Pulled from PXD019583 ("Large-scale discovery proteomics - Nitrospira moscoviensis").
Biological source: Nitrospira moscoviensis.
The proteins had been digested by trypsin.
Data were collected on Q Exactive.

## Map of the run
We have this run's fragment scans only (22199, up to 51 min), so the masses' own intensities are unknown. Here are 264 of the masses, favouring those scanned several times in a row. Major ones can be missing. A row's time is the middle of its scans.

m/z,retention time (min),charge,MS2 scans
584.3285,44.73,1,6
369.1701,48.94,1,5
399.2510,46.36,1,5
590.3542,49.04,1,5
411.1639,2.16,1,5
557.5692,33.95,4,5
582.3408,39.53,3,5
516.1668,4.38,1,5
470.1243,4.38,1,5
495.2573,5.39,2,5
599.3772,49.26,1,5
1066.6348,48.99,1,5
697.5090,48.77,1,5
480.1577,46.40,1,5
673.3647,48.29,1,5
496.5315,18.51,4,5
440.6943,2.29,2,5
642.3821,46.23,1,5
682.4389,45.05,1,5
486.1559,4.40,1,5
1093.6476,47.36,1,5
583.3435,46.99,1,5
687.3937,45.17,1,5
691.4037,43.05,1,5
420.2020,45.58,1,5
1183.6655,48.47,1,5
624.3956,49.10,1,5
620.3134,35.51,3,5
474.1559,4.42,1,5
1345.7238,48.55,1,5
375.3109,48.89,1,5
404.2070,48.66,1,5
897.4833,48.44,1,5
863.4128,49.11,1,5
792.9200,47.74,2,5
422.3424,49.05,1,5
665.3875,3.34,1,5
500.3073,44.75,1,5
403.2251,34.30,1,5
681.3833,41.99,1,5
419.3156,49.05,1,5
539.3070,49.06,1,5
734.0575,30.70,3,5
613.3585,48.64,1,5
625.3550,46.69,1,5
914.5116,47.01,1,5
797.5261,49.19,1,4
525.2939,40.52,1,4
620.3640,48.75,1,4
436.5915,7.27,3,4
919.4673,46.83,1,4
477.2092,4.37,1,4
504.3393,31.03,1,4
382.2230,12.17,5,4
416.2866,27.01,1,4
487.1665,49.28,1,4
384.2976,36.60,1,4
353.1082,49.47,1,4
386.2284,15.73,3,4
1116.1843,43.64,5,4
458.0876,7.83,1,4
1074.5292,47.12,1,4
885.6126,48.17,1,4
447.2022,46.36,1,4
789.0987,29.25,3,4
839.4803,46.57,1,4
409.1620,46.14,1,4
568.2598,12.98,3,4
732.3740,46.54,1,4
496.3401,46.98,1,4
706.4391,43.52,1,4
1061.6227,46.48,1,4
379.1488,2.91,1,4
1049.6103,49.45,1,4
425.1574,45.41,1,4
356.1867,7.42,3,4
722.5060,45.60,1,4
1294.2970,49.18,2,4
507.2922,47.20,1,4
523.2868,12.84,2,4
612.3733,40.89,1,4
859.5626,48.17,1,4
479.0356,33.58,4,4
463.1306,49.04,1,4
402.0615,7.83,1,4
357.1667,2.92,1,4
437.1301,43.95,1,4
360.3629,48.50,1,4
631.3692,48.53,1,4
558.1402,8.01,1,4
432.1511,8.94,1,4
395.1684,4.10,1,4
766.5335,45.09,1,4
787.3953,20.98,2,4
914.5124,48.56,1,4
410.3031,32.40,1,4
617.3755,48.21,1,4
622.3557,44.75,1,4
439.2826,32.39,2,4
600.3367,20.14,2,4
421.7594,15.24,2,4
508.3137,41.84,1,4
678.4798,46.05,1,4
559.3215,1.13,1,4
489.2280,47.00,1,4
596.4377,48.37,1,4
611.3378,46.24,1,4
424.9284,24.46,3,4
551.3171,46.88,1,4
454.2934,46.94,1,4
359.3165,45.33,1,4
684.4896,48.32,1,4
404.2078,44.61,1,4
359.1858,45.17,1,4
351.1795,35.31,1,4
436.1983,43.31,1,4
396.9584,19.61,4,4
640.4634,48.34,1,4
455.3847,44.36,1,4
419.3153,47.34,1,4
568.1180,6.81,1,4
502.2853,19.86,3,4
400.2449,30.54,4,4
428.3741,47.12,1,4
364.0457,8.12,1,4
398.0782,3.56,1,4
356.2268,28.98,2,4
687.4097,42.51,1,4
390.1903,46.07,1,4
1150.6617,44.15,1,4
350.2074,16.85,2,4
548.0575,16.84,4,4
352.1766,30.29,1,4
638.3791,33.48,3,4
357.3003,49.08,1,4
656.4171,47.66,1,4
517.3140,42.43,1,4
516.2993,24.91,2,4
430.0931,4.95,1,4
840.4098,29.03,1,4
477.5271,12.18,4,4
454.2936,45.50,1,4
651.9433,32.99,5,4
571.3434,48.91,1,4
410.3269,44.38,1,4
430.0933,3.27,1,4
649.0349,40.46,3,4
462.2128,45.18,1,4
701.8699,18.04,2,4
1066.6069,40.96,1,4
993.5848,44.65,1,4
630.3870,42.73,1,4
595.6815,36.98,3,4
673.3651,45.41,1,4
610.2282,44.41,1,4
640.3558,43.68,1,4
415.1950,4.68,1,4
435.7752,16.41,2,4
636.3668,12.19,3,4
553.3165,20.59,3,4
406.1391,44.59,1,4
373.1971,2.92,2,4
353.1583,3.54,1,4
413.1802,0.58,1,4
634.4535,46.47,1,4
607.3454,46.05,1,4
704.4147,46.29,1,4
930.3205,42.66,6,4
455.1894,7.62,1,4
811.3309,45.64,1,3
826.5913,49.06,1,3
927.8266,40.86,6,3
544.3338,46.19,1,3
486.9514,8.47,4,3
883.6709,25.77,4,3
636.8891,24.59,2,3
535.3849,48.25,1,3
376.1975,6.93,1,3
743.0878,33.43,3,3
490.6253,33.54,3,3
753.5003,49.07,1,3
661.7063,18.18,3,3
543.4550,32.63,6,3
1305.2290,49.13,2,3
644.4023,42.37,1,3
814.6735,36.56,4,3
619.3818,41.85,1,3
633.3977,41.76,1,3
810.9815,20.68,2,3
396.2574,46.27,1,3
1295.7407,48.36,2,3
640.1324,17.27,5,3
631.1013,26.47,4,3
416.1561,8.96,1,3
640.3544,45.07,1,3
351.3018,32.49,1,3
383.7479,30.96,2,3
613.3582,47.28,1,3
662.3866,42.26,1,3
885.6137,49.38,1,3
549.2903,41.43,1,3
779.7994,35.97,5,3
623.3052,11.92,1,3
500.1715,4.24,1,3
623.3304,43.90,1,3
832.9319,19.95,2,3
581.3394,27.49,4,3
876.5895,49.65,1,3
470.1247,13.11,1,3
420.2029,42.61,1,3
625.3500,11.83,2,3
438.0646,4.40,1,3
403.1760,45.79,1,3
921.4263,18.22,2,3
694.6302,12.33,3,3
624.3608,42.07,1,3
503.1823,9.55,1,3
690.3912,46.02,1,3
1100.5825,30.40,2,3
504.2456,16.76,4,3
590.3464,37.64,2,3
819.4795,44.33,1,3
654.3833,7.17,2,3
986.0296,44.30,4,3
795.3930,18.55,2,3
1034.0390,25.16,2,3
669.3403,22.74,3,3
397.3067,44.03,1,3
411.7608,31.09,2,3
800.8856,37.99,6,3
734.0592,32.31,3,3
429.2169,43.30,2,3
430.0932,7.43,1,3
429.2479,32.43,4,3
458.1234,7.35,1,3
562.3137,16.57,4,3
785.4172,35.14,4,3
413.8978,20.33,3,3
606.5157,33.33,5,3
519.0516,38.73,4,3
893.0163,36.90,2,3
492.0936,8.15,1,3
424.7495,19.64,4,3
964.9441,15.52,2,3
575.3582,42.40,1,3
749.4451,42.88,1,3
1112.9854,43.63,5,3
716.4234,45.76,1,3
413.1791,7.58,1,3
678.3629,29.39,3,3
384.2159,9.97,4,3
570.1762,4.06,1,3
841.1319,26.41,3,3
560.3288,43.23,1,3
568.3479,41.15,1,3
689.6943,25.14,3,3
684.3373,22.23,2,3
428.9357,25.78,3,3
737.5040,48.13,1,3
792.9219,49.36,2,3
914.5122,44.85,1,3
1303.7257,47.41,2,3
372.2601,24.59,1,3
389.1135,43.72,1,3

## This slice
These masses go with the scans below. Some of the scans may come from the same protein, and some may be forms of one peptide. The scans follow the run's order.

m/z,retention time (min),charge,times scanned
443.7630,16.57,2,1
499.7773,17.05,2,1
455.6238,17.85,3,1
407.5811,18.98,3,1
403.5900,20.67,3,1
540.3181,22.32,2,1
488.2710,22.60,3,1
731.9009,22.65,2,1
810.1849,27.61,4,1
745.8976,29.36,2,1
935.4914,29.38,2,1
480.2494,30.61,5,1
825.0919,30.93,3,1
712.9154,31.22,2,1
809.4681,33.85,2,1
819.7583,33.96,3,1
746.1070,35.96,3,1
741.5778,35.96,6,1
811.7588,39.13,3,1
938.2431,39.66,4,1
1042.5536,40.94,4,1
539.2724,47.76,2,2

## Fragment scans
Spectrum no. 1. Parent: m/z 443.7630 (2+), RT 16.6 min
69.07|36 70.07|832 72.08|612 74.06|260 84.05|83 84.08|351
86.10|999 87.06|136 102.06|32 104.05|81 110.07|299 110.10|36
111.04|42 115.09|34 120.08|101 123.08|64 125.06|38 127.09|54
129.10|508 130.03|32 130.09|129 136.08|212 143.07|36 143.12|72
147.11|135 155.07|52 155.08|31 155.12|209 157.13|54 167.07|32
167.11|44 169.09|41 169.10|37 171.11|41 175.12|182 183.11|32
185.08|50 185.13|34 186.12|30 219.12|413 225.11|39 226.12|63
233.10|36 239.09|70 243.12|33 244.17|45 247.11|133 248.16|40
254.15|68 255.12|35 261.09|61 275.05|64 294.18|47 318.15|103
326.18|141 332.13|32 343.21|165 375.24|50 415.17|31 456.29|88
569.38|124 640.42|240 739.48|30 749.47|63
Match: M[Oxidation]VALLPAR
Probability correct: 99%
Lower-ranked matches: n/a
From: Putative cyclase (NITMOv2_2228, A0A0K2GCQ4)
Assignments: 70.07 immonium P; 72.08 immonium V; 86.10 immonium L/I; 104.05 immonium M; 143.12 internal-VA-CO; 157.13 internal-AL-CO; 169.10 internal-PA; 171.11 internal-VA; 175.12 y1+; 183.11 b2-CH4SO+; 185.13 internal-AL; 219.12 a2+; 247.11 b2+; 254.15 b3-CH4SO+; 318.15 b3+; 326.18 y3-NH3+; 343.21 y3+; 456.29 y4+; 569.38 y5+; 640.42 y6+

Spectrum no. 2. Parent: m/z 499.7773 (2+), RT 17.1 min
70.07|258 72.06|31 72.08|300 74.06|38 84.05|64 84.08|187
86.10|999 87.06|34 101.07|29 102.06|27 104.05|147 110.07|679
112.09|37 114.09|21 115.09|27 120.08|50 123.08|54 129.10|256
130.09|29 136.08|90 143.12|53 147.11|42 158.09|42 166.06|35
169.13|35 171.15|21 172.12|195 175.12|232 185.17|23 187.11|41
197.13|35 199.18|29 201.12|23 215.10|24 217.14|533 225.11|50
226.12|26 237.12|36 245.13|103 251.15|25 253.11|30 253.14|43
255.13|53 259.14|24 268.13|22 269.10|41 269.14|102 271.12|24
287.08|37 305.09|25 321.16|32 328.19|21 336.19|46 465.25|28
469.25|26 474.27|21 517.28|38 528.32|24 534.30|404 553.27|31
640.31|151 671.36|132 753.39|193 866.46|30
Match: no confident match

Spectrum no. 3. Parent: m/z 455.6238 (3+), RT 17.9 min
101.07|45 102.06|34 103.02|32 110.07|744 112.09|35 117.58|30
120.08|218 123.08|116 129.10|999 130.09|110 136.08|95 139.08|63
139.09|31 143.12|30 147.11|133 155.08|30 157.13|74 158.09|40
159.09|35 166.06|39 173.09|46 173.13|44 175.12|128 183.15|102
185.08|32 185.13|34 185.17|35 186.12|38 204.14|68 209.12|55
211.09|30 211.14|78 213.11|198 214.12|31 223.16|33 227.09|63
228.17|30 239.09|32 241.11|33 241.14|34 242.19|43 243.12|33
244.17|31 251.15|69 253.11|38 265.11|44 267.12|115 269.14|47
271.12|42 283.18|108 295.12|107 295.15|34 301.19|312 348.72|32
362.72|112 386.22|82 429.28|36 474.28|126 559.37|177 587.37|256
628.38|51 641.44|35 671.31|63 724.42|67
Match: RLFGLHLVKPGK
Probability correct: 99%
Lower-ranked matches: n/a
From: HEPN domain-containing protein (NITMOv2_0577, A0A0K2G7T1)
Assignments: 110.07 immonium H; 112.09 immonium R-NH3; 120.08 immonium F; 129.10 y1-H2O+; 130.09 y1-NH3+; 147.11 y1+; 186.12 y2-H2O+; 204.14 y2+; 283.18 y3-H2O+; 301.19 y3+; 362.72 b6++; 429.28 y4+; 474.28 b4+; 559.37 a5+; 587.37 b5+; 641.44 y6+; 724.42 b6+

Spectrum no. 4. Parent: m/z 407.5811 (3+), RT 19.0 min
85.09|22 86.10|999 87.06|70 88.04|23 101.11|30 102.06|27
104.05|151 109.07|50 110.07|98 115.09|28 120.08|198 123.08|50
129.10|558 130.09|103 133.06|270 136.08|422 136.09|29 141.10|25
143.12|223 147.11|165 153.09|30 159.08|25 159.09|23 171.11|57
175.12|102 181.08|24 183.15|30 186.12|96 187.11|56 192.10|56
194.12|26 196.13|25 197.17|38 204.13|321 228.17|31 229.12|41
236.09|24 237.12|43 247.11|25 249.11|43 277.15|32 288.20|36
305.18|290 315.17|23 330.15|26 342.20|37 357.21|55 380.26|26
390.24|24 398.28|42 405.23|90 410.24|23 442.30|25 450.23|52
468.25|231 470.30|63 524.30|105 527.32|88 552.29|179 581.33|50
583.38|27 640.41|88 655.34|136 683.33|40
Match: AVKVELLYTGK
Probability correct: 99%
Lower-ranked matches: n/a
From: PepSY domain-containing protein (NITMOv2_2572, A0A0K2GDF8)
Assignments: 86.10 immonium L/I; 101.11 immonium K; 102.06 immonium E; 129.10 y1-H2O+; 130.09 y1-NH3+; 136.08 immonium Y; 141.10 b3-H2O++; 143.12 a2+; 147.11 y1+; 159.08 internal-TG; 171.11 b2+; 186.12 y2-H2O+; 187.11 y2-NH3+; 204.13 y2+; 228.17 internal-VK; 229.12 internal-VE; 277.15 internal-LY; 305.18 y3+; 342.20 internal-VEL; 357.21 internal-KVE; 380.26 b4-H2O+; 398.28 b4+; 450.23 y4-H2O+; 468.25 y4+; 470.30 internal-KVEL; 527.32 b5+; 581.33 y5+; 640.41 b6+

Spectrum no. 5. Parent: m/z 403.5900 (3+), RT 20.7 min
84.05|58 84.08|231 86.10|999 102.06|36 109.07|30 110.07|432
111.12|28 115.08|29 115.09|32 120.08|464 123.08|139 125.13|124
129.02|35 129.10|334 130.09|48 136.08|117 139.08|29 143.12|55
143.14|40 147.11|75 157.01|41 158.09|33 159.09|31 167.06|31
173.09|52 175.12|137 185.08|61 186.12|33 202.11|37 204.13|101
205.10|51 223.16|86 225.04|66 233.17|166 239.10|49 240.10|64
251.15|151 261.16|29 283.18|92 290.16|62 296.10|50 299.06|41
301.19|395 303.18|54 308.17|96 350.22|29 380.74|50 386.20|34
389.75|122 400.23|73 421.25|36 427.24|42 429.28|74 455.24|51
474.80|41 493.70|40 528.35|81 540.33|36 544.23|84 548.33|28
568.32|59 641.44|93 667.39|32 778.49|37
Against scan 3, the neutral mass is about 156.10 Da lighter. Recurring here: scan 3's y1+, y2+, y3+, y4+ and y6+. Shifted by that mass: that scan's b6+ to 568.32 (b5+ here).
Match: LFGLHLVKPGK
Probability correct: 99%
Lower-ranked matches: n/a
From: HEPN domain-containing protein (NITMOv2_0577, A0A0K2G7T1)
Assignments: 84.08 immonium K-NH3; 86.10 immonium L/I; 110.07 immonium H; 120.08 immonium F; 129.10 y1-H2O+; 130.09 y1-NH3+; 147.11 y1+; 186.12 y2-H2O+; 204.13 y2+; 205.10 internal-FG; 223.16 internal-LH-CO; 233.17 a2+; 251.15 internal-LH; 261.16 b2+; 283.18 y3-H2O+; 301.19 y3+; 308.17 internal-GLH; 350.22 internal-HLV; 389.75 y7++; 421.25 internal-GLHL; 429.28 y4+; 455.24 internal-FGLH; 474.80 y9++; 528.35 y5+; 540.33 a5+; 548.33 y10++; 568.32 b5+; 641.44 y6+; 778.49 y7+

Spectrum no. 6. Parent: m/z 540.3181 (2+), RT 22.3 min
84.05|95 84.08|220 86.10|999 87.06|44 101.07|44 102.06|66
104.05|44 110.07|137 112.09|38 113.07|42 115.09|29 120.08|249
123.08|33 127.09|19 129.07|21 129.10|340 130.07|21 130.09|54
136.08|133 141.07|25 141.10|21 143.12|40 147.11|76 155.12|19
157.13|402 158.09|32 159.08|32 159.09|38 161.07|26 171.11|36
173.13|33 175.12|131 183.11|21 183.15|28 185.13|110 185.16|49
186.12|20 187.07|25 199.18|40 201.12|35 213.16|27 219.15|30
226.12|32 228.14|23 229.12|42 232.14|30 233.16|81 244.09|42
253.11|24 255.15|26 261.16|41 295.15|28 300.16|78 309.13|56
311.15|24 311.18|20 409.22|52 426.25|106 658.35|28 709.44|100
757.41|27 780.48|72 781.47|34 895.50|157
Match: AIDAGILPGPR
Probability correct: 99%
Lower-ranked matches: n/a
From: Putative Imidazolonepropionase (NITMOv2_1037, A0A0K2G946)
Assignments: 86.10 immonium L/I; 101.07 internal-AG-CO; 112.09 immonium R-NH3; 129.07 internal-AG; 143.12 internal-GI-CO; 157.13 a2+; 158.09 y1-NH3+; 159.08 internal-DA-CO; 171.11 internal-GI; 175.12 y1+; 185.13 b2+; 187.07 internal-DA; 201.12 internal-ID-CO; 229.12 internal-ID; 244.09 internal-DAG; 255.15 y2-NH3+; 300.16 b3+; 409.22 y4-NH3+; 426.25 y4+; 709.44 y7+; 780.48 y8+; 895.50 y9+

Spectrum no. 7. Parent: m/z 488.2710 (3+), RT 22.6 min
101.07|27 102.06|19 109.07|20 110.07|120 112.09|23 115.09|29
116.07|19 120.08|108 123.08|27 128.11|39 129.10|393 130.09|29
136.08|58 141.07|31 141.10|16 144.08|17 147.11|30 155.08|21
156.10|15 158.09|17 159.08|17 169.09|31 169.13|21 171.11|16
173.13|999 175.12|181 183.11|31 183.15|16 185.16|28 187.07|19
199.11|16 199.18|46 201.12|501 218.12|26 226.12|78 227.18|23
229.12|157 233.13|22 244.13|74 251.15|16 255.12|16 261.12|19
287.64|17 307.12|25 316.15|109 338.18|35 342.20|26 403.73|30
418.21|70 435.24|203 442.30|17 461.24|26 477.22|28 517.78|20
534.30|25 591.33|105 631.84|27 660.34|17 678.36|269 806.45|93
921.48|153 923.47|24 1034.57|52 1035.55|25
Match: SLDIIDKSGVPYR
Probability correct: 99%
Lower-ranked matches: n/a
From: Thiamine-binding protein domain-containing protein (NITMOv2_1746, A0A0K2GB19)
Assignments: 112.09 immonium R-NH3; 136.08 immonium Y; 158.09 y1-NH3+; 173.13 a2+; 175.12 y1+; 183.11 b2-H2O+; 199.18 internal-II-CO; 201.12 b2+; 218.12 y3++; 227.18 internal-II; 229.12 internal-LD; 233.13 internal-PY-CO; 244.13 internal-DK; 261.12 internal-PY; 316.15 b3+; 338.18 y2+; 342.20 internal-LDI; 403.73 y7++; 418.21 y3-NH3+; 435.24 y3+; 461.24 y8++; 517.78 y9++; 534.30 y4+; 591.33 y5+; 631.84 y11++; 660.34 y6-H2O+; 678.36 y6+; 806.45 y7+; 921.48 y8+; 1034.57 y9+

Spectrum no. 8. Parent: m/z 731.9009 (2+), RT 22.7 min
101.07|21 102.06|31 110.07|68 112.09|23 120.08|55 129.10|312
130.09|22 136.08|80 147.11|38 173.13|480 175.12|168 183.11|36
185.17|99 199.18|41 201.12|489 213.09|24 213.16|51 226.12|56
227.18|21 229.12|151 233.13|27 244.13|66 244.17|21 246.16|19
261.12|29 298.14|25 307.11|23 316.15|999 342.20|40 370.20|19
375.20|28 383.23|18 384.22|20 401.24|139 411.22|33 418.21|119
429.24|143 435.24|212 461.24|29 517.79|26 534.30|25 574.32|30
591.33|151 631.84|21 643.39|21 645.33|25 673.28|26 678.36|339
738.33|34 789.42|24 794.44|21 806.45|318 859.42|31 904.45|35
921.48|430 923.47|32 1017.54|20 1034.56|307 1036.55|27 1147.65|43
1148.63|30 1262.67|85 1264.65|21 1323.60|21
The same neutral mass as scan 7, at another charge and at about the same time. Recurring here: scan 7's y5+, y6+, y7+, y8+, y8++, y9+, y9++ and y11++.
Match: SLDIIDKSGVPYR
Probability correct: 99%
Lower-ranked matches: n/a
From: Thiamine-binding protein domain-containing protein (NITMOv2_1746, A0A0K2GB19)
Assignments: 112.09 immonium R-NH3; 136.08 immonium Y; 173.13 a2+; 175.12 y1+; 183.11 b2-H2O+; 199.18 internal-II-CO; 201.12 b2+; 227.18 internal-II; 229.12 internal-LD; 233.13 internal-PY-CO; 244.13 internal-DK; 261.12 internal-PY; 298.14 b3-H2O+; 316.15 b3+; 342.20 internal-LDI; 384.22 b7-H2O++; 401.24 a4+; 411.22 b4-H2O+; 418.21 y3-NH3+; 429.24 b4+; 435.24 y3+; 461.24 y8++; 517.79 y9++; 534.30 y4+; 574.32 y10++; 591.33 y5+; 631.84 y11++; 678.36 y6+; 789.42 y7-NH3+; 806.45 y7+; 904.45 y8-NH3+; 921.48 y8+; 1017.54 y9-NH3+; 1034.56 y9+; 1147.65 y10+; 1262.67 y11+

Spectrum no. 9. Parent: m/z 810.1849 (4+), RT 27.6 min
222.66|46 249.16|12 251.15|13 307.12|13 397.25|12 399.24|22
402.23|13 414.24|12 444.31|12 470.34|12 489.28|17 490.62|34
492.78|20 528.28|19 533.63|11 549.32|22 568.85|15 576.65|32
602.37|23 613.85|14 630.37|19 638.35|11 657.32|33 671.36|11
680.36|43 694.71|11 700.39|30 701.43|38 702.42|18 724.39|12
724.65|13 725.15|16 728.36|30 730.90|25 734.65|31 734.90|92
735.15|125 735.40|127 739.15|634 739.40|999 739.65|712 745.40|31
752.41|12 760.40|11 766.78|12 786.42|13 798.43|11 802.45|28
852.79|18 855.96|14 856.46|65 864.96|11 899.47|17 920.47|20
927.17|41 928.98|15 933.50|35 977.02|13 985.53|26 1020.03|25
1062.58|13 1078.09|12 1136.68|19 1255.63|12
Match: unassigned

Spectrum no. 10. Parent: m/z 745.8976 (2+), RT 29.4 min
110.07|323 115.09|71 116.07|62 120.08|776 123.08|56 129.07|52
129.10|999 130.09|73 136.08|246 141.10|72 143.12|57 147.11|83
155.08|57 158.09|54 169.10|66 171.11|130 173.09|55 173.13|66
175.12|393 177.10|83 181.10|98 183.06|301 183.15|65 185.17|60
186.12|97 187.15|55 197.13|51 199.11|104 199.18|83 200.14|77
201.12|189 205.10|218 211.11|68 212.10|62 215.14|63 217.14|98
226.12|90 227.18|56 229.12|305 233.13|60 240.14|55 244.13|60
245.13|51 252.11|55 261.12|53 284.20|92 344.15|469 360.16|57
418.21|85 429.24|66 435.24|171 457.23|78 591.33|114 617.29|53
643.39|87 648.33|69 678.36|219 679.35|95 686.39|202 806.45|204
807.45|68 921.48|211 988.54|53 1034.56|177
Compared with scan 7, this peptide measures about 27.99 Da heavier. The peaks in common include that scan's y1+, y3+, y5+, y6+, y7+, y8+ and y9+. Shifted by that mass: scan 7's b2+ to 229.12, b3+ to 344.15.
Match: [Formyl]-SLDIIDKSGVPYR
Probability correct: 85%
Lower-ranked matches: n/a
From: Thiamine-binding protein domain-containing protein (NITMOv2_1746, A0A0K2GB19)
Assignments: 136.08 immonium Y; 158.09 y1-NH3+; 175.12 y1+; 201.12 a2+; 211.11 b2-H2O+; 226.12 internal-SGV-H2O; 229.12 b2+; 244.13 internal-SGV; 344.15 b3+; 418.21 y3-NH3+; 429.24 a4+; 435.24 y3+; 457.23 b4+; 591.33 y5+; 678.36 y6+; 806.45 y7+; 921.48 y8+; 1034.56 y9+

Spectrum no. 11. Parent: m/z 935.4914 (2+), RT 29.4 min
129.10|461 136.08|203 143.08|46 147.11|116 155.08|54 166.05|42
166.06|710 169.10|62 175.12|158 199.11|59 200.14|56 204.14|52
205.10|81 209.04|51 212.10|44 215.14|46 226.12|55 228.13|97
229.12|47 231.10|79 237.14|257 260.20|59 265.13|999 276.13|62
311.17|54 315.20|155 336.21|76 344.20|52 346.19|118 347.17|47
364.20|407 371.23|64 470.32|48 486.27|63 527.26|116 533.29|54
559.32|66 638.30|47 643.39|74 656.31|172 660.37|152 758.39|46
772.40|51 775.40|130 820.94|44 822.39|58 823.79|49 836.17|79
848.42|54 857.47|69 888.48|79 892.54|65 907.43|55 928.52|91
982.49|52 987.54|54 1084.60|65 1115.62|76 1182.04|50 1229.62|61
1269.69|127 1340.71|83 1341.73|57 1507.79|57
Match: [Formyl]-HVVYEVQVLDTGNQLK
Probability correct: 90%
Lower-ranked matches: n/a
From: PepSY domain-containing protein (NITMOv2_2572, A0A0K2GDF8)
Assignments: 129.10 y1-H2O+; 136.08 immonium Y; 147.11 y1+; 166.06 b1+; 200.14 internal-VQ-CO; 228.13 internal-VQ; 229.12 internal-EV; 237.14 a2+; 260.20 y2+; 265.13 b2+; 336.21 a3+; 346.19 b3-H2O+; 364.20 b3+; 371.23 y3-NH3+; 527.26 b4+; 559.32 y5+; 638.30 b5-H2O+; 656.31 b5+; 660.37 y6+; 775.40 y7+; 888.48 y8+; 982.49 b8+; 987.54 y9+; 1115.62 y10+

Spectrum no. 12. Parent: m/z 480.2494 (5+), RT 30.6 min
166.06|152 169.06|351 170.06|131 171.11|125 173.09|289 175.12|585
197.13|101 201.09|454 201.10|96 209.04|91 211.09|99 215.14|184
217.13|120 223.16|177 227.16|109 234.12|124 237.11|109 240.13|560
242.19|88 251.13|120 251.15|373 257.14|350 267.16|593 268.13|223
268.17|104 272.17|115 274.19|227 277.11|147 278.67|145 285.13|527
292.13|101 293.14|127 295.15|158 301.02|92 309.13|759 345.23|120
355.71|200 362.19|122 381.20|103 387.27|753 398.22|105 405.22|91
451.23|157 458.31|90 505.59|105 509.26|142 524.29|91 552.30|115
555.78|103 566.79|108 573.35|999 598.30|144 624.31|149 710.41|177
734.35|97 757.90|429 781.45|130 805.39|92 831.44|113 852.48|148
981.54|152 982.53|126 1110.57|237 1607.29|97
Match: EGVAELHFPGLHEEAAHWLVR
Probability correct: 99%
Lower-ranked matches: n/a
From: Putative cyclase (NITMOv2_2228, A0A0K2GCQ4)
Assignments: 169.06 b2-H2O+; 175.12 y1+; 268.13 b3-H2O+; 268.17 internal-PGL; 274.19 y2+; 278.67 y4-NH3++; 355.71 y5++; 387.27 y3+; 398.22 internal-LHF; 405.22 internal-PGLH; 451.23 internal-AELH; 505.59 y13+++; 555.78 y9++; 566.79 b11-H2O++; 573.35 y4+; 624.31 y10++; 710.41 y5+; 757.90 y13++; 781.45 y6+; 831.44 y14++; 852.48 y7+; 981.54 y8+; 1110.57 y9+

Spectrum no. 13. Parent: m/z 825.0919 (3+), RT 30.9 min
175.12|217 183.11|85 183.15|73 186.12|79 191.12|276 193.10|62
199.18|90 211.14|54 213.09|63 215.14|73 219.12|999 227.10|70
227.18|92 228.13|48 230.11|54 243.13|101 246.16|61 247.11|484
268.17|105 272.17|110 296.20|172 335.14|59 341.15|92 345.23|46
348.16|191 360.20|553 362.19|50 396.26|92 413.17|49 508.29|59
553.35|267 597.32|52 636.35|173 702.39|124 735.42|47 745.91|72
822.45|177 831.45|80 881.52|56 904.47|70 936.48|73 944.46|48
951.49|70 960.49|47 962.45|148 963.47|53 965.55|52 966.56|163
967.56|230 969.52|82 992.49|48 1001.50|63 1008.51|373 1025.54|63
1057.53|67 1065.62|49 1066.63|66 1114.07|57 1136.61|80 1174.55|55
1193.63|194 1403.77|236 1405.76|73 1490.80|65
Match: M[Oxidation]VLLEFSM[Oxidation]SPLGKGESVGAYVAR
Probability correct: 99%
Lower-ranked matches: n/a
From: Thiamine-binding protein domain-containing protein (NITMOv2_1746, A0A0K2GB19)
Assignments: 175.12 y1+; 183.11 b2-CH4SO+; 183.15 internal-PL-CO; 186.12 internal-GK; 199.18 internal-LL-CO; 211.14 internal-PL; 215.14 internal-LE-CO; 219.12 a2+; 227.18 internal-LL; 228.13 internal-VGA; 243.13 internal-LE; 246.16 y2+; 247.11 b2+; 268.17 internal-PLG; 296.20 b3-CH4SO+; 345.23 y3+; 360.20 b3+; 396.26 internal-PLGK; 508.29 y4+; 597.32 y12++; 636.35 y6+; 702.39 y14++; 735.42 y7+; 745.91 y15++; 822.45 y8+; 904.47 y18-CH4SO++; 936.48 y18++; 951.49 y9+; 1008.51 y10+; 1057.53 y20++; 1114.07 y21++; 1136.61 y11+; 1193.63 y12+; 1403.77 y14+; 1490.80 y15+

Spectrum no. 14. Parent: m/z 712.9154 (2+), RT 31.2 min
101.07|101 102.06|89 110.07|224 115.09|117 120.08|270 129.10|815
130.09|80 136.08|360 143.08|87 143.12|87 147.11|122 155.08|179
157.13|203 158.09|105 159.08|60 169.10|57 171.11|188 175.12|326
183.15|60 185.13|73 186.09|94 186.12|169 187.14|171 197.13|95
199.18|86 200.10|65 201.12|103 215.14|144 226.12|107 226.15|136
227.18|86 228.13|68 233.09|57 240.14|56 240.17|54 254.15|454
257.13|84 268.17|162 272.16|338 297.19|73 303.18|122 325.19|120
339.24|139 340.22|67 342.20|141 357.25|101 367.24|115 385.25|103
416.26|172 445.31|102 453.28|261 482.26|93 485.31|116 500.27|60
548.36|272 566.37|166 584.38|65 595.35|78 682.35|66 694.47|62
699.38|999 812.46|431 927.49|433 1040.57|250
Match: IGTLLDIPGEGLAR
Probability correct: 90%
Lower-ranked matches: n/a
From: Putative ATPase, AAA family (NITMOv2_0800, A0A0K2G8G9)
Assignments: 102.06 immonium E; 143.12 a2+; 158.09 y1-NH3+; 171.11 b2+; 175.12 y1+; 254.15 b3-H2O+; 268.17 internal-IPG; 272.16 b3+; 342.20 internal-LLD; 357.25 a4+; 367.24 b4-H2O+; 385.25 b4+; 416.26 y4+; 595.35 b6-H2O+; 682.35 y7-NH3+; 699.38 y7+; 812.46 y8+; 927.49 y9+; 1040.57 y10+

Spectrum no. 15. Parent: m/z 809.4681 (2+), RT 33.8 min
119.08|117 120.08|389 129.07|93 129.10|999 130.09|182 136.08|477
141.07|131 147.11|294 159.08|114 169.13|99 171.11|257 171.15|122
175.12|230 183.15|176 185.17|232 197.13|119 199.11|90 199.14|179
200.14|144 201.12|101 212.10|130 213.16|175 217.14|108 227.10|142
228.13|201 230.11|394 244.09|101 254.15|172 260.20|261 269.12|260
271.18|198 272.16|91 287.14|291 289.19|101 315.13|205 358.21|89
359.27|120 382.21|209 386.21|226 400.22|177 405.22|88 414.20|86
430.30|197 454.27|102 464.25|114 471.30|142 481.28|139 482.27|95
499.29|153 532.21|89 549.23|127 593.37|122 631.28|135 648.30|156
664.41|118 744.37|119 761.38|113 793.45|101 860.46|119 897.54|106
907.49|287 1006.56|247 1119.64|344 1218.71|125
Match: IGTQVLVNEAYAVIK
Probability correct: 99%
Lower-ranked matches: n/a
From: Putative ATPase, AAA family (NITMOv2_0800, A0A0K2G8G9)
Assignments: 129.10 y1-H2O+; 130.09 y1-NH3+; 136.08 immonium Y; 147.11 y1+; 171.11 b2+; 254.15 b3-H2O+; 260.20 y2+; 269.12 internal-GTQ-H2O; 272.16 b3+; 287.14 internal-GTQ; 315.13 internal-NEA; 359.27 y3+; 382.21 b4-H2O+; 386.21 internal-GTQV; 400.22 b4+; 405.22 internal-AYAV; 414.20 internal-VNEA; 430.30 y4+; 471.30 a5+; 481.28 b5-H2O+; 499.29 b5+; 593.37 y5+; 664.41 y6+; 793.45 y7+; 907.49 y8+; 1006.56 y9+; 1119.64 y10+; 1218.71 y11+

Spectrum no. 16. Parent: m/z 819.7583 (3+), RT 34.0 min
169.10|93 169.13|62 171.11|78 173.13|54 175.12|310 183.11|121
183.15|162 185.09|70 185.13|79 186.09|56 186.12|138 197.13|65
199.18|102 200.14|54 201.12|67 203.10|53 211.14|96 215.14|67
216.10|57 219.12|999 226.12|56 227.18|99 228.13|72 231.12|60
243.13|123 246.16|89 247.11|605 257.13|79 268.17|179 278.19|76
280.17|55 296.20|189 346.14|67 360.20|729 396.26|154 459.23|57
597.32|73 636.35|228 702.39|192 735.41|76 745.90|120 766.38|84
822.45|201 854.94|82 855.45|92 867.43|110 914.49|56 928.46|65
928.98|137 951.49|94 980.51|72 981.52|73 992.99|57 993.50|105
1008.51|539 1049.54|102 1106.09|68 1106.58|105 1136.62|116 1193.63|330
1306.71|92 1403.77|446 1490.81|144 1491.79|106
Compared with scan 13, this peptide measures about 16.00 Da lighter. Recurring here: that scan's y10+, y11+, y12+, y12++, y14+, y14++, y15+ and y15++. Shifted by that mass, divided by the ion's charge: scan 13's y18++ to 928.46, y20++ to 1049.54, y21++ to 1106.09.
Match: M[Oxidation]VLLEFSMSPLGKGESVGAYVAR
Probability correct: 99%
Lower-ranked matches: n/a
From: Thiamine-binding protein domain-containing protein (NITMOv2_1746, A0A0K2GB19)
Assignments: 171.11 internal-LG; 175.12 y1+; 183.11 b2-CH4SO+; 183.15 internal-PL-CO; 185.09 internal-SP; 186.12 internal-GK; 199.18 internal-LL-CO; 211.14 internal-PL; 215.14 internal-LE-CO; 219.12 a2+; 227.18 internal-LL; 228.13 internal-VGA; 243.13 internal-LE; 246.16 y2+; 247.11 b2+; 268.17 internal-PLG; 296.20 b3-CH4SO+; 360.20 b3+; 396.26 internal-PLGK; 597.32 y12++; 636.35 y6+; 702.39 y14++; 735.41 y7+; 745.90 y15++; 822.45 y8+; 854.94 y17++; 928.46 y18++; 951.49 y9+; 992.99 y19++; 1008.51 y10+; 1049.54 y20++; 1106.09 y21++; 1106.58 b21++; 1136.62 y11+; 1193.63 y12+; 1306.71 y13+; 1403.77 y14+; 1490.81 y15+

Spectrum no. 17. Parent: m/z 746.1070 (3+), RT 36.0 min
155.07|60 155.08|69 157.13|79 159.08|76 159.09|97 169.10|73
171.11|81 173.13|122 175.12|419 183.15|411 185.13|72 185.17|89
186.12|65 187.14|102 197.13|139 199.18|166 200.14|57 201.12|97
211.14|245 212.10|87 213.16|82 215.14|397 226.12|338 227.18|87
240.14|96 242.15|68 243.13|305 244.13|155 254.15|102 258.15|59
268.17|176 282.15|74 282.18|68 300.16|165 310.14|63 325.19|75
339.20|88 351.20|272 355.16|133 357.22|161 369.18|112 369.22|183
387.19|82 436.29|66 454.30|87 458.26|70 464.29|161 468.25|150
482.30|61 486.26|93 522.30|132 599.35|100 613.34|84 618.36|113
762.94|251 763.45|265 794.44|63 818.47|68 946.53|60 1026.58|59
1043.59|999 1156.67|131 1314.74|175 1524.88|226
Match: LEGSVLIPLGTLPQSLSKLDR
Probability correct: 99%
Lower-ranked matches: n/a
From: Putative Thiosulfate sulfurtransferase GlpE (NITMOv2_4164, A0A0K2GI61)
Assignments: 159.08 internal-GT; 171.11 internal-LG; 173.13 internal-SL-CO; 175.12 y1+; 183.15 internal-IP-CO; 185.17 internal-VL-CO; 199.18 internal-LI-CO; 201.12 internal-SL; 211.14 internal-IP; 213.16 internal-VL; 215.14 a2+; 226.12 internal-PQ; 227.18 internal-LI; 243.13 b2+; 244.13 internal-GSV; 268.17 internal-PLG; 282.15 b3-H2O+; 300.16 b3+; 339.20 internal-LPQ; 357.22 y6-H2O++; 369.18 b4-H2O+; 369.22 internal-PLGT; 387.19 b4+; 458.26 a5+; 468.25 b5-H2O+; 482.30 internal-PLGTL; 486.26 b5+; 522.30 y9++; 599.35 b6+; 618.36 y5+; 762.94 y14++; 763.45 y14++ 13C; 818.47 y7+; 946.53 y8+; 1043.59 y9+; 1156.67 y10+; 1314.74 y12+; 1524.88 y14+

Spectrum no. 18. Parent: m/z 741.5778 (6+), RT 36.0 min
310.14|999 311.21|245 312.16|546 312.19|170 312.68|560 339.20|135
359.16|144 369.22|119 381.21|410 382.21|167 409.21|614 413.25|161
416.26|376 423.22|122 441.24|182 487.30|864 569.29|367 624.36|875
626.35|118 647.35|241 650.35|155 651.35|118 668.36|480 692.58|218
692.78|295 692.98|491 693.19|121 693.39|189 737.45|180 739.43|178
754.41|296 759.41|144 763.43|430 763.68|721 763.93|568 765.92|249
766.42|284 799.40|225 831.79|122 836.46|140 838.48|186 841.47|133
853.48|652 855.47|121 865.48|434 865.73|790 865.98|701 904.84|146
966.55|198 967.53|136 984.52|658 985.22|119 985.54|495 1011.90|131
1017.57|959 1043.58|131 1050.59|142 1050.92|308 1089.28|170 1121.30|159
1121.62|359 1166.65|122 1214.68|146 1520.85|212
Match: no reliable match

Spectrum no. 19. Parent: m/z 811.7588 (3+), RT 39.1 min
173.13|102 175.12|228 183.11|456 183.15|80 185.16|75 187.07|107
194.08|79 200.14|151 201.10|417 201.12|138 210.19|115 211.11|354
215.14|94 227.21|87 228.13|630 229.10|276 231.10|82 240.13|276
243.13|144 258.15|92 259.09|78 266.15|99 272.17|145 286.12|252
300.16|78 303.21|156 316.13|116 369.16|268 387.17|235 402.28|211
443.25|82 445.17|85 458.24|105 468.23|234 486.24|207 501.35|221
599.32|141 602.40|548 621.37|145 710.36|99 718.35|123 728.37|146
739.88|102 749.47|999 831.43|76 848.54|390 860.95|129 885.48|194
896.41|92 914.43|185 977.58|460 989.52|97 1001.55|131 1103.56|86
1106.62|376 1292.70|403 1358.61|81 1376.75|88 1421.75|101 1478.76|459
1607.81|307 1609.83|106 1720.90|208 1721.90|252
Match: LNPMGTVLEGEWEEVFTVVRK
Probability correct: 99%
Lower-ranked matches: n/a
From: Thiamine-binding protein domain-containing protein (NITMOv2_1746, A0A0K2GB19)
Assignments: 173.13 internal-TV-CO; 183.11 internal-TV-H2O; 187.07 internal-EG; 200.14 a2+; 201.10 internal-PM-CO; 201.12 internal-TV; 211.11 b2-NH3+; 215.14 internal-LE-CO; 228.13 b2+; 229.10 internal-PM; 240.13 internal-GTV-H2O; 243.13 internal-LE; 258.15 internal-GTV; 259.09 internal-EE; 286.12 internal-PMG; 300.16 internal-LEG; 303.21 y2+; 387.17 internal-PMGT; 402.28 y3+; 443.25 internal-TVLE; 445.17 internal-EWE; 486.24 internal-PMGTV; 501.35 y4+; 599.32 internal-PMGTVL; 602.40 y5+; 739.88 y12++; 749.47 y6+; 848.54 y7+; 860.95 y14++; 977.58 y8+; 989.52 y17++; 1103.56 y19++; 1106.62 y9+; 1292.70 y10+; 1421.75 y11+; 1478.76 y12+; 1607.81 y13+; 1720.90 y14+; 1721.90 y14+ 13C

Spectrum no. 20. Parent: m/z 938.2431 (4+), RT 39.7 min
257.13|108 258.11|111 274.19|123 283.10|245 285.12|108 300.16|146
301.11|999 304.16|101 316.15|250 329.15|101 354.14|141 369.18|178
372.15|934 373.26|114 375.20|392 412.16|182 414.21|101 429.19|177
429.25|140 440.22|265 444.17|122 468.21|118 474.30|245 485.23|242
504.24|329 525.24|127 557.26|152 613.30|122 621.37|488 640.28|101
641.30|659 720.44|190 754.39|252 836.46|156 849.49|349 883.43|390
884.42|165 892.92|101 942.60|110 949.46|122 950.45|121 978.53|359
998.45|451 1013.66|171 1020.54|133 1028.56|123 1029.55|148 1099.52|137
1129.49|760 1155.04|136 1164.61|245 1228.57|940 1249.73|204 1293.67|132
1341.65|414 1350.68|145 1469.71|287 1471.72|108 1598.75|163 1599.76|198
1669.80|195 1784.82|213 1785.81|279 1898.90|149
Match: SLDIIDKSGVPYRLNPMGTVLEGEWEEVFTVVR picked at isotope +1
Probability correct: 90%
Lower-ranked matches: n/a
From: Thiamine-binding protein domain-containing protein (NITMOv2_1746, A0A0K2GB19)
Assignments: 274.19 y2+; 300.16 internal-LEG; 316.15 b3+; 373.26 y3+; 474.30 y4+; 621.37 y5+; 720.44 y6+; 836.46 b15++; 849.49 y7+; 978.53 y8+; 1020.54 b19-H2O++; 1028.56 b10+; 1029.55 b19++; 1164.61 y9+; 1293.67 y10+; 1350.68 y11+

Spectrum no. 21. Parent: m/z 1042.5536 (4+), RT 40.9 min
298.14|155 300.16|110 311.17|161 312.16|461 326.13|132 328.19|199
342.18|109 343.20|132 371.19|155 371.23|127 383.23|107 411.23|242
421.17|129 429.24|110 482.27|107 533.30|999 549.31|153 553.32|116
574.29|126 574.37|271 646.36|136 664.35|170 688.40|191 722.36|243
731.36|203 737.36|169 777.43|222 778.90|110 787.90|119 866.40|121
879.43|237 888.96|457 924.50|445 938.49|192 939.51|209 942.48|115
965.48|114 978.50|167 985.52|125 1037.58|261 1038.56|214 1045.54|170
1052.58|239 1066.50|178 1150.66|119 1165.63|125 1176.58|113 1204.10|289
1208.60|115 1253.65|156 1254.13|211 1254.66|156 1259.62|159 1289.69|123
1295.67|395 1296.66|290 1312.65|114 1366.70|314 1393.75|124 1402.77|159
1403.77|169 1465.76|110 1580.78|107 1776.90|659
Match: LYTLQDHASFTTTLVDVLASLVPVDVASYDELNPTTKK picked at isotope +2
Probability correct: 90%
Lower-ranked matches: n/a
From: HTH luxR-type domain-containing protein (NITMOv2_1813, A0A0K2GBB2)
Assignments: 300.16 internal-PTT; 312.16 internal-PVD; 328.19 internal-LVD; 343.20 internal-TLQ; 371.23 internal-VLAS; 411.23 internal-VPVD; 429.24 internal-TLVD; 482.27 internal-PVDVA; 688.40 y6+; 731.36 b13-H2O++; 787.90 b14-H2O++; 888.96 y16++; 938.49 y17++; 942.48 b8+; 1038.56 y19++; 1045.54 y9+; 1176.58 b10+; 1208.60 y10+; 1259.62 b11-H2O+; 1295.67 y11+; 1366.70 y12+; 1465.76 y13+; 1580.78 y14+; 1776.90 y16+

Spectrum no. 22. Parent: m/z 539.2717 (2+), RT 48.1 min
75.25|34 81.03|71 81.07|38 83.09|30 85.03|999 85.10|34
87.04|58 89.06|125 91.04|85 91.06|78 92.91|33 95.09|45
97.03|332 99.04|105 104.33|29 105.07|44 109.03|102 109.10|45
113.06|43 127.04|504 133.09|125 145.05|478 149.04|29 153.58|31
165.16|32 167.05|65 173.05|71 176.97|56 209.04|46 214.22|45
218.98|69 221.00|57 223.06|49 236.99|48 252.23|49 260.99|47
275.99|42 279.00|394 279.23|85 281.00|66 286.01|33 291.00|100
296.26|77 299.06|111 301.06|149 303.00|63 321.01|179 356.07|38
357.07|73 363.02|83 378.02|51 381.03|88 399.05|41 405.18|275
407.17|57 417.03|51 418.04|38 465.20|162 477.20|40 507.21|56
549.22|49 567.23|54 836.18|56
Match: no peptide assigned

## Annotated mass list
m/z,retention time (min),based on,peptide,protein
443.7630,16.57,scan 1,M[Oxidation]VALLPAR,Putative cyclase (A0A0K2GCQ4)
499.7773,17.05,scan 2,unknown,-
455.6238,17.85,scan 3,RLFGLHLVKPGK,HEPN domain-containing protein (A0A0K2G7T1)
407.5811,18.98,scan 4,AVKVELLYTGK,PepSY domain-containing protein (A0A0K2GDF8)
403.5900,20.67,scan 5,LFGLHLVKPGK,HEPN domain-containing protein (A0A0K2G7T1)
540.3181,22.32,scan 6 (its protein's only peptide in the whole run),AIDAGILPGPR,Putative Imidazolonepropionase (A0A0K2G946) (rests on one peptide)
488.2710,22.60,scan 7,SLDIIDKSGVPYR,Thiamine-binding protein domain-containing protein (A0A0K2GB19)
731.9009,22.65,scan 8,SLDIIDKSGVPYR,Thiamine-binding protein domain-containing protein (A0A0K2GB19)
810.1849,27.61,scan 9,unknown,-
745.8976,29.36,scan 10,[Formyl]-SLDIIDKSGVPYR,Thiamine-binding protein domain-containing protein (A0A0K2GB19)
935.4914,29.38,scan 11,[Formyl]-HVVYEVQVLDTGNQLK,PepSY domain-containing protein (A0A0K2GDF8)
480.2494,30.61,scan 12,EGVAELHFPGLHEEAAHWLVR,Putative cyclase (A0A0K2GCQ4)
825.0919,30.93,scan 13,M[Oxidation]VLLEFSM[Oxidation]SPLGKGESVGAYVAR,Thiamine-binding protein domain-containing protein (A0A0K2GB19)
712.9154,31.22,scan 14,IGTLLDIPGEGLAR,"Putative ATPase, AAA family (A0A0K2G8G9)"
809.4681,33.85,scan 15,IGTQVLVNEAYAVIK,"Putative ATPase, AAA family (A0A0K2G8G9)"
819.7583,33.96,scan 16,M[Oxidation]VLLEFSMSPLGKGESVGAYVAR,Thiamine-binding protein domain-containing protein (A0A0K2GB19)
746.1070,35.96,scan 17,LEGSVLIPLGTLPQSLSKLDR,Putative Thiosulfate sulfurtransferase GlpE (A0A0K2GI61)
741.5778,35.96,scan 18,unknown,-
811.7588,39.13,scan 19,LNPMGTVLEGEWEEVFTVVRK,Thiamine-binding protein domain-containing protein (A0A0K2GB19)
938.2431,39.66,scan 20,SLDIIDKSGVPYRLNPMGTVLEGEWEEVFTVVR picked at isotope +1,Thiamine-binding protein domain-containing protein (A0A0K2GB19)
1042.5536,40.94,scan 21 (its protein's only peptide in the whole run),LYTLQDHASFTTTLVDVLASLVPVDVASYDELNPTTKK picked at isotope +2,HTH luxR-type domain-containing protein (A0A0K2GBB2) (rests on one peptide)
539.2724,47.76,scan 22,unknown,-

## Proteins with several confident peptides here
- Scans 1 and 12: 2 peptides of Putative cyclase (NITMOv2_2228, A0A0K2GCQ4). These scans cover residues 180-200 and 269-276 of its 276 residues.
- Scans 3 and 5: 2 peptides of HEPN domain-containing protein (NITMOv2_0577, A0A0K2G7T1). These scans cover residues 67-78 of its 130 residues.
- Scans 4 and 11: 2 peptides of PepSY domain-containing protein (NITMOv2_2572, A0A0K2GDF8). These scans cover residues 53-79 of its 92 residues.
- Scans 7, 8, 10, 13, 16, 19 and 20: 4 peptides of Thiamine-binding protein domain-containing protein (NITMOv2_1746, A0A0K2GB19). These scans cover residues 1-57 of its 102 residues.
- Scans 14 and 15: 2 peptides of Putative ATPase, AAA family (NITMOv2_0800, A0A0K2G8G9). These scans cover residues 90-103 and 126-140 of its 582 residues.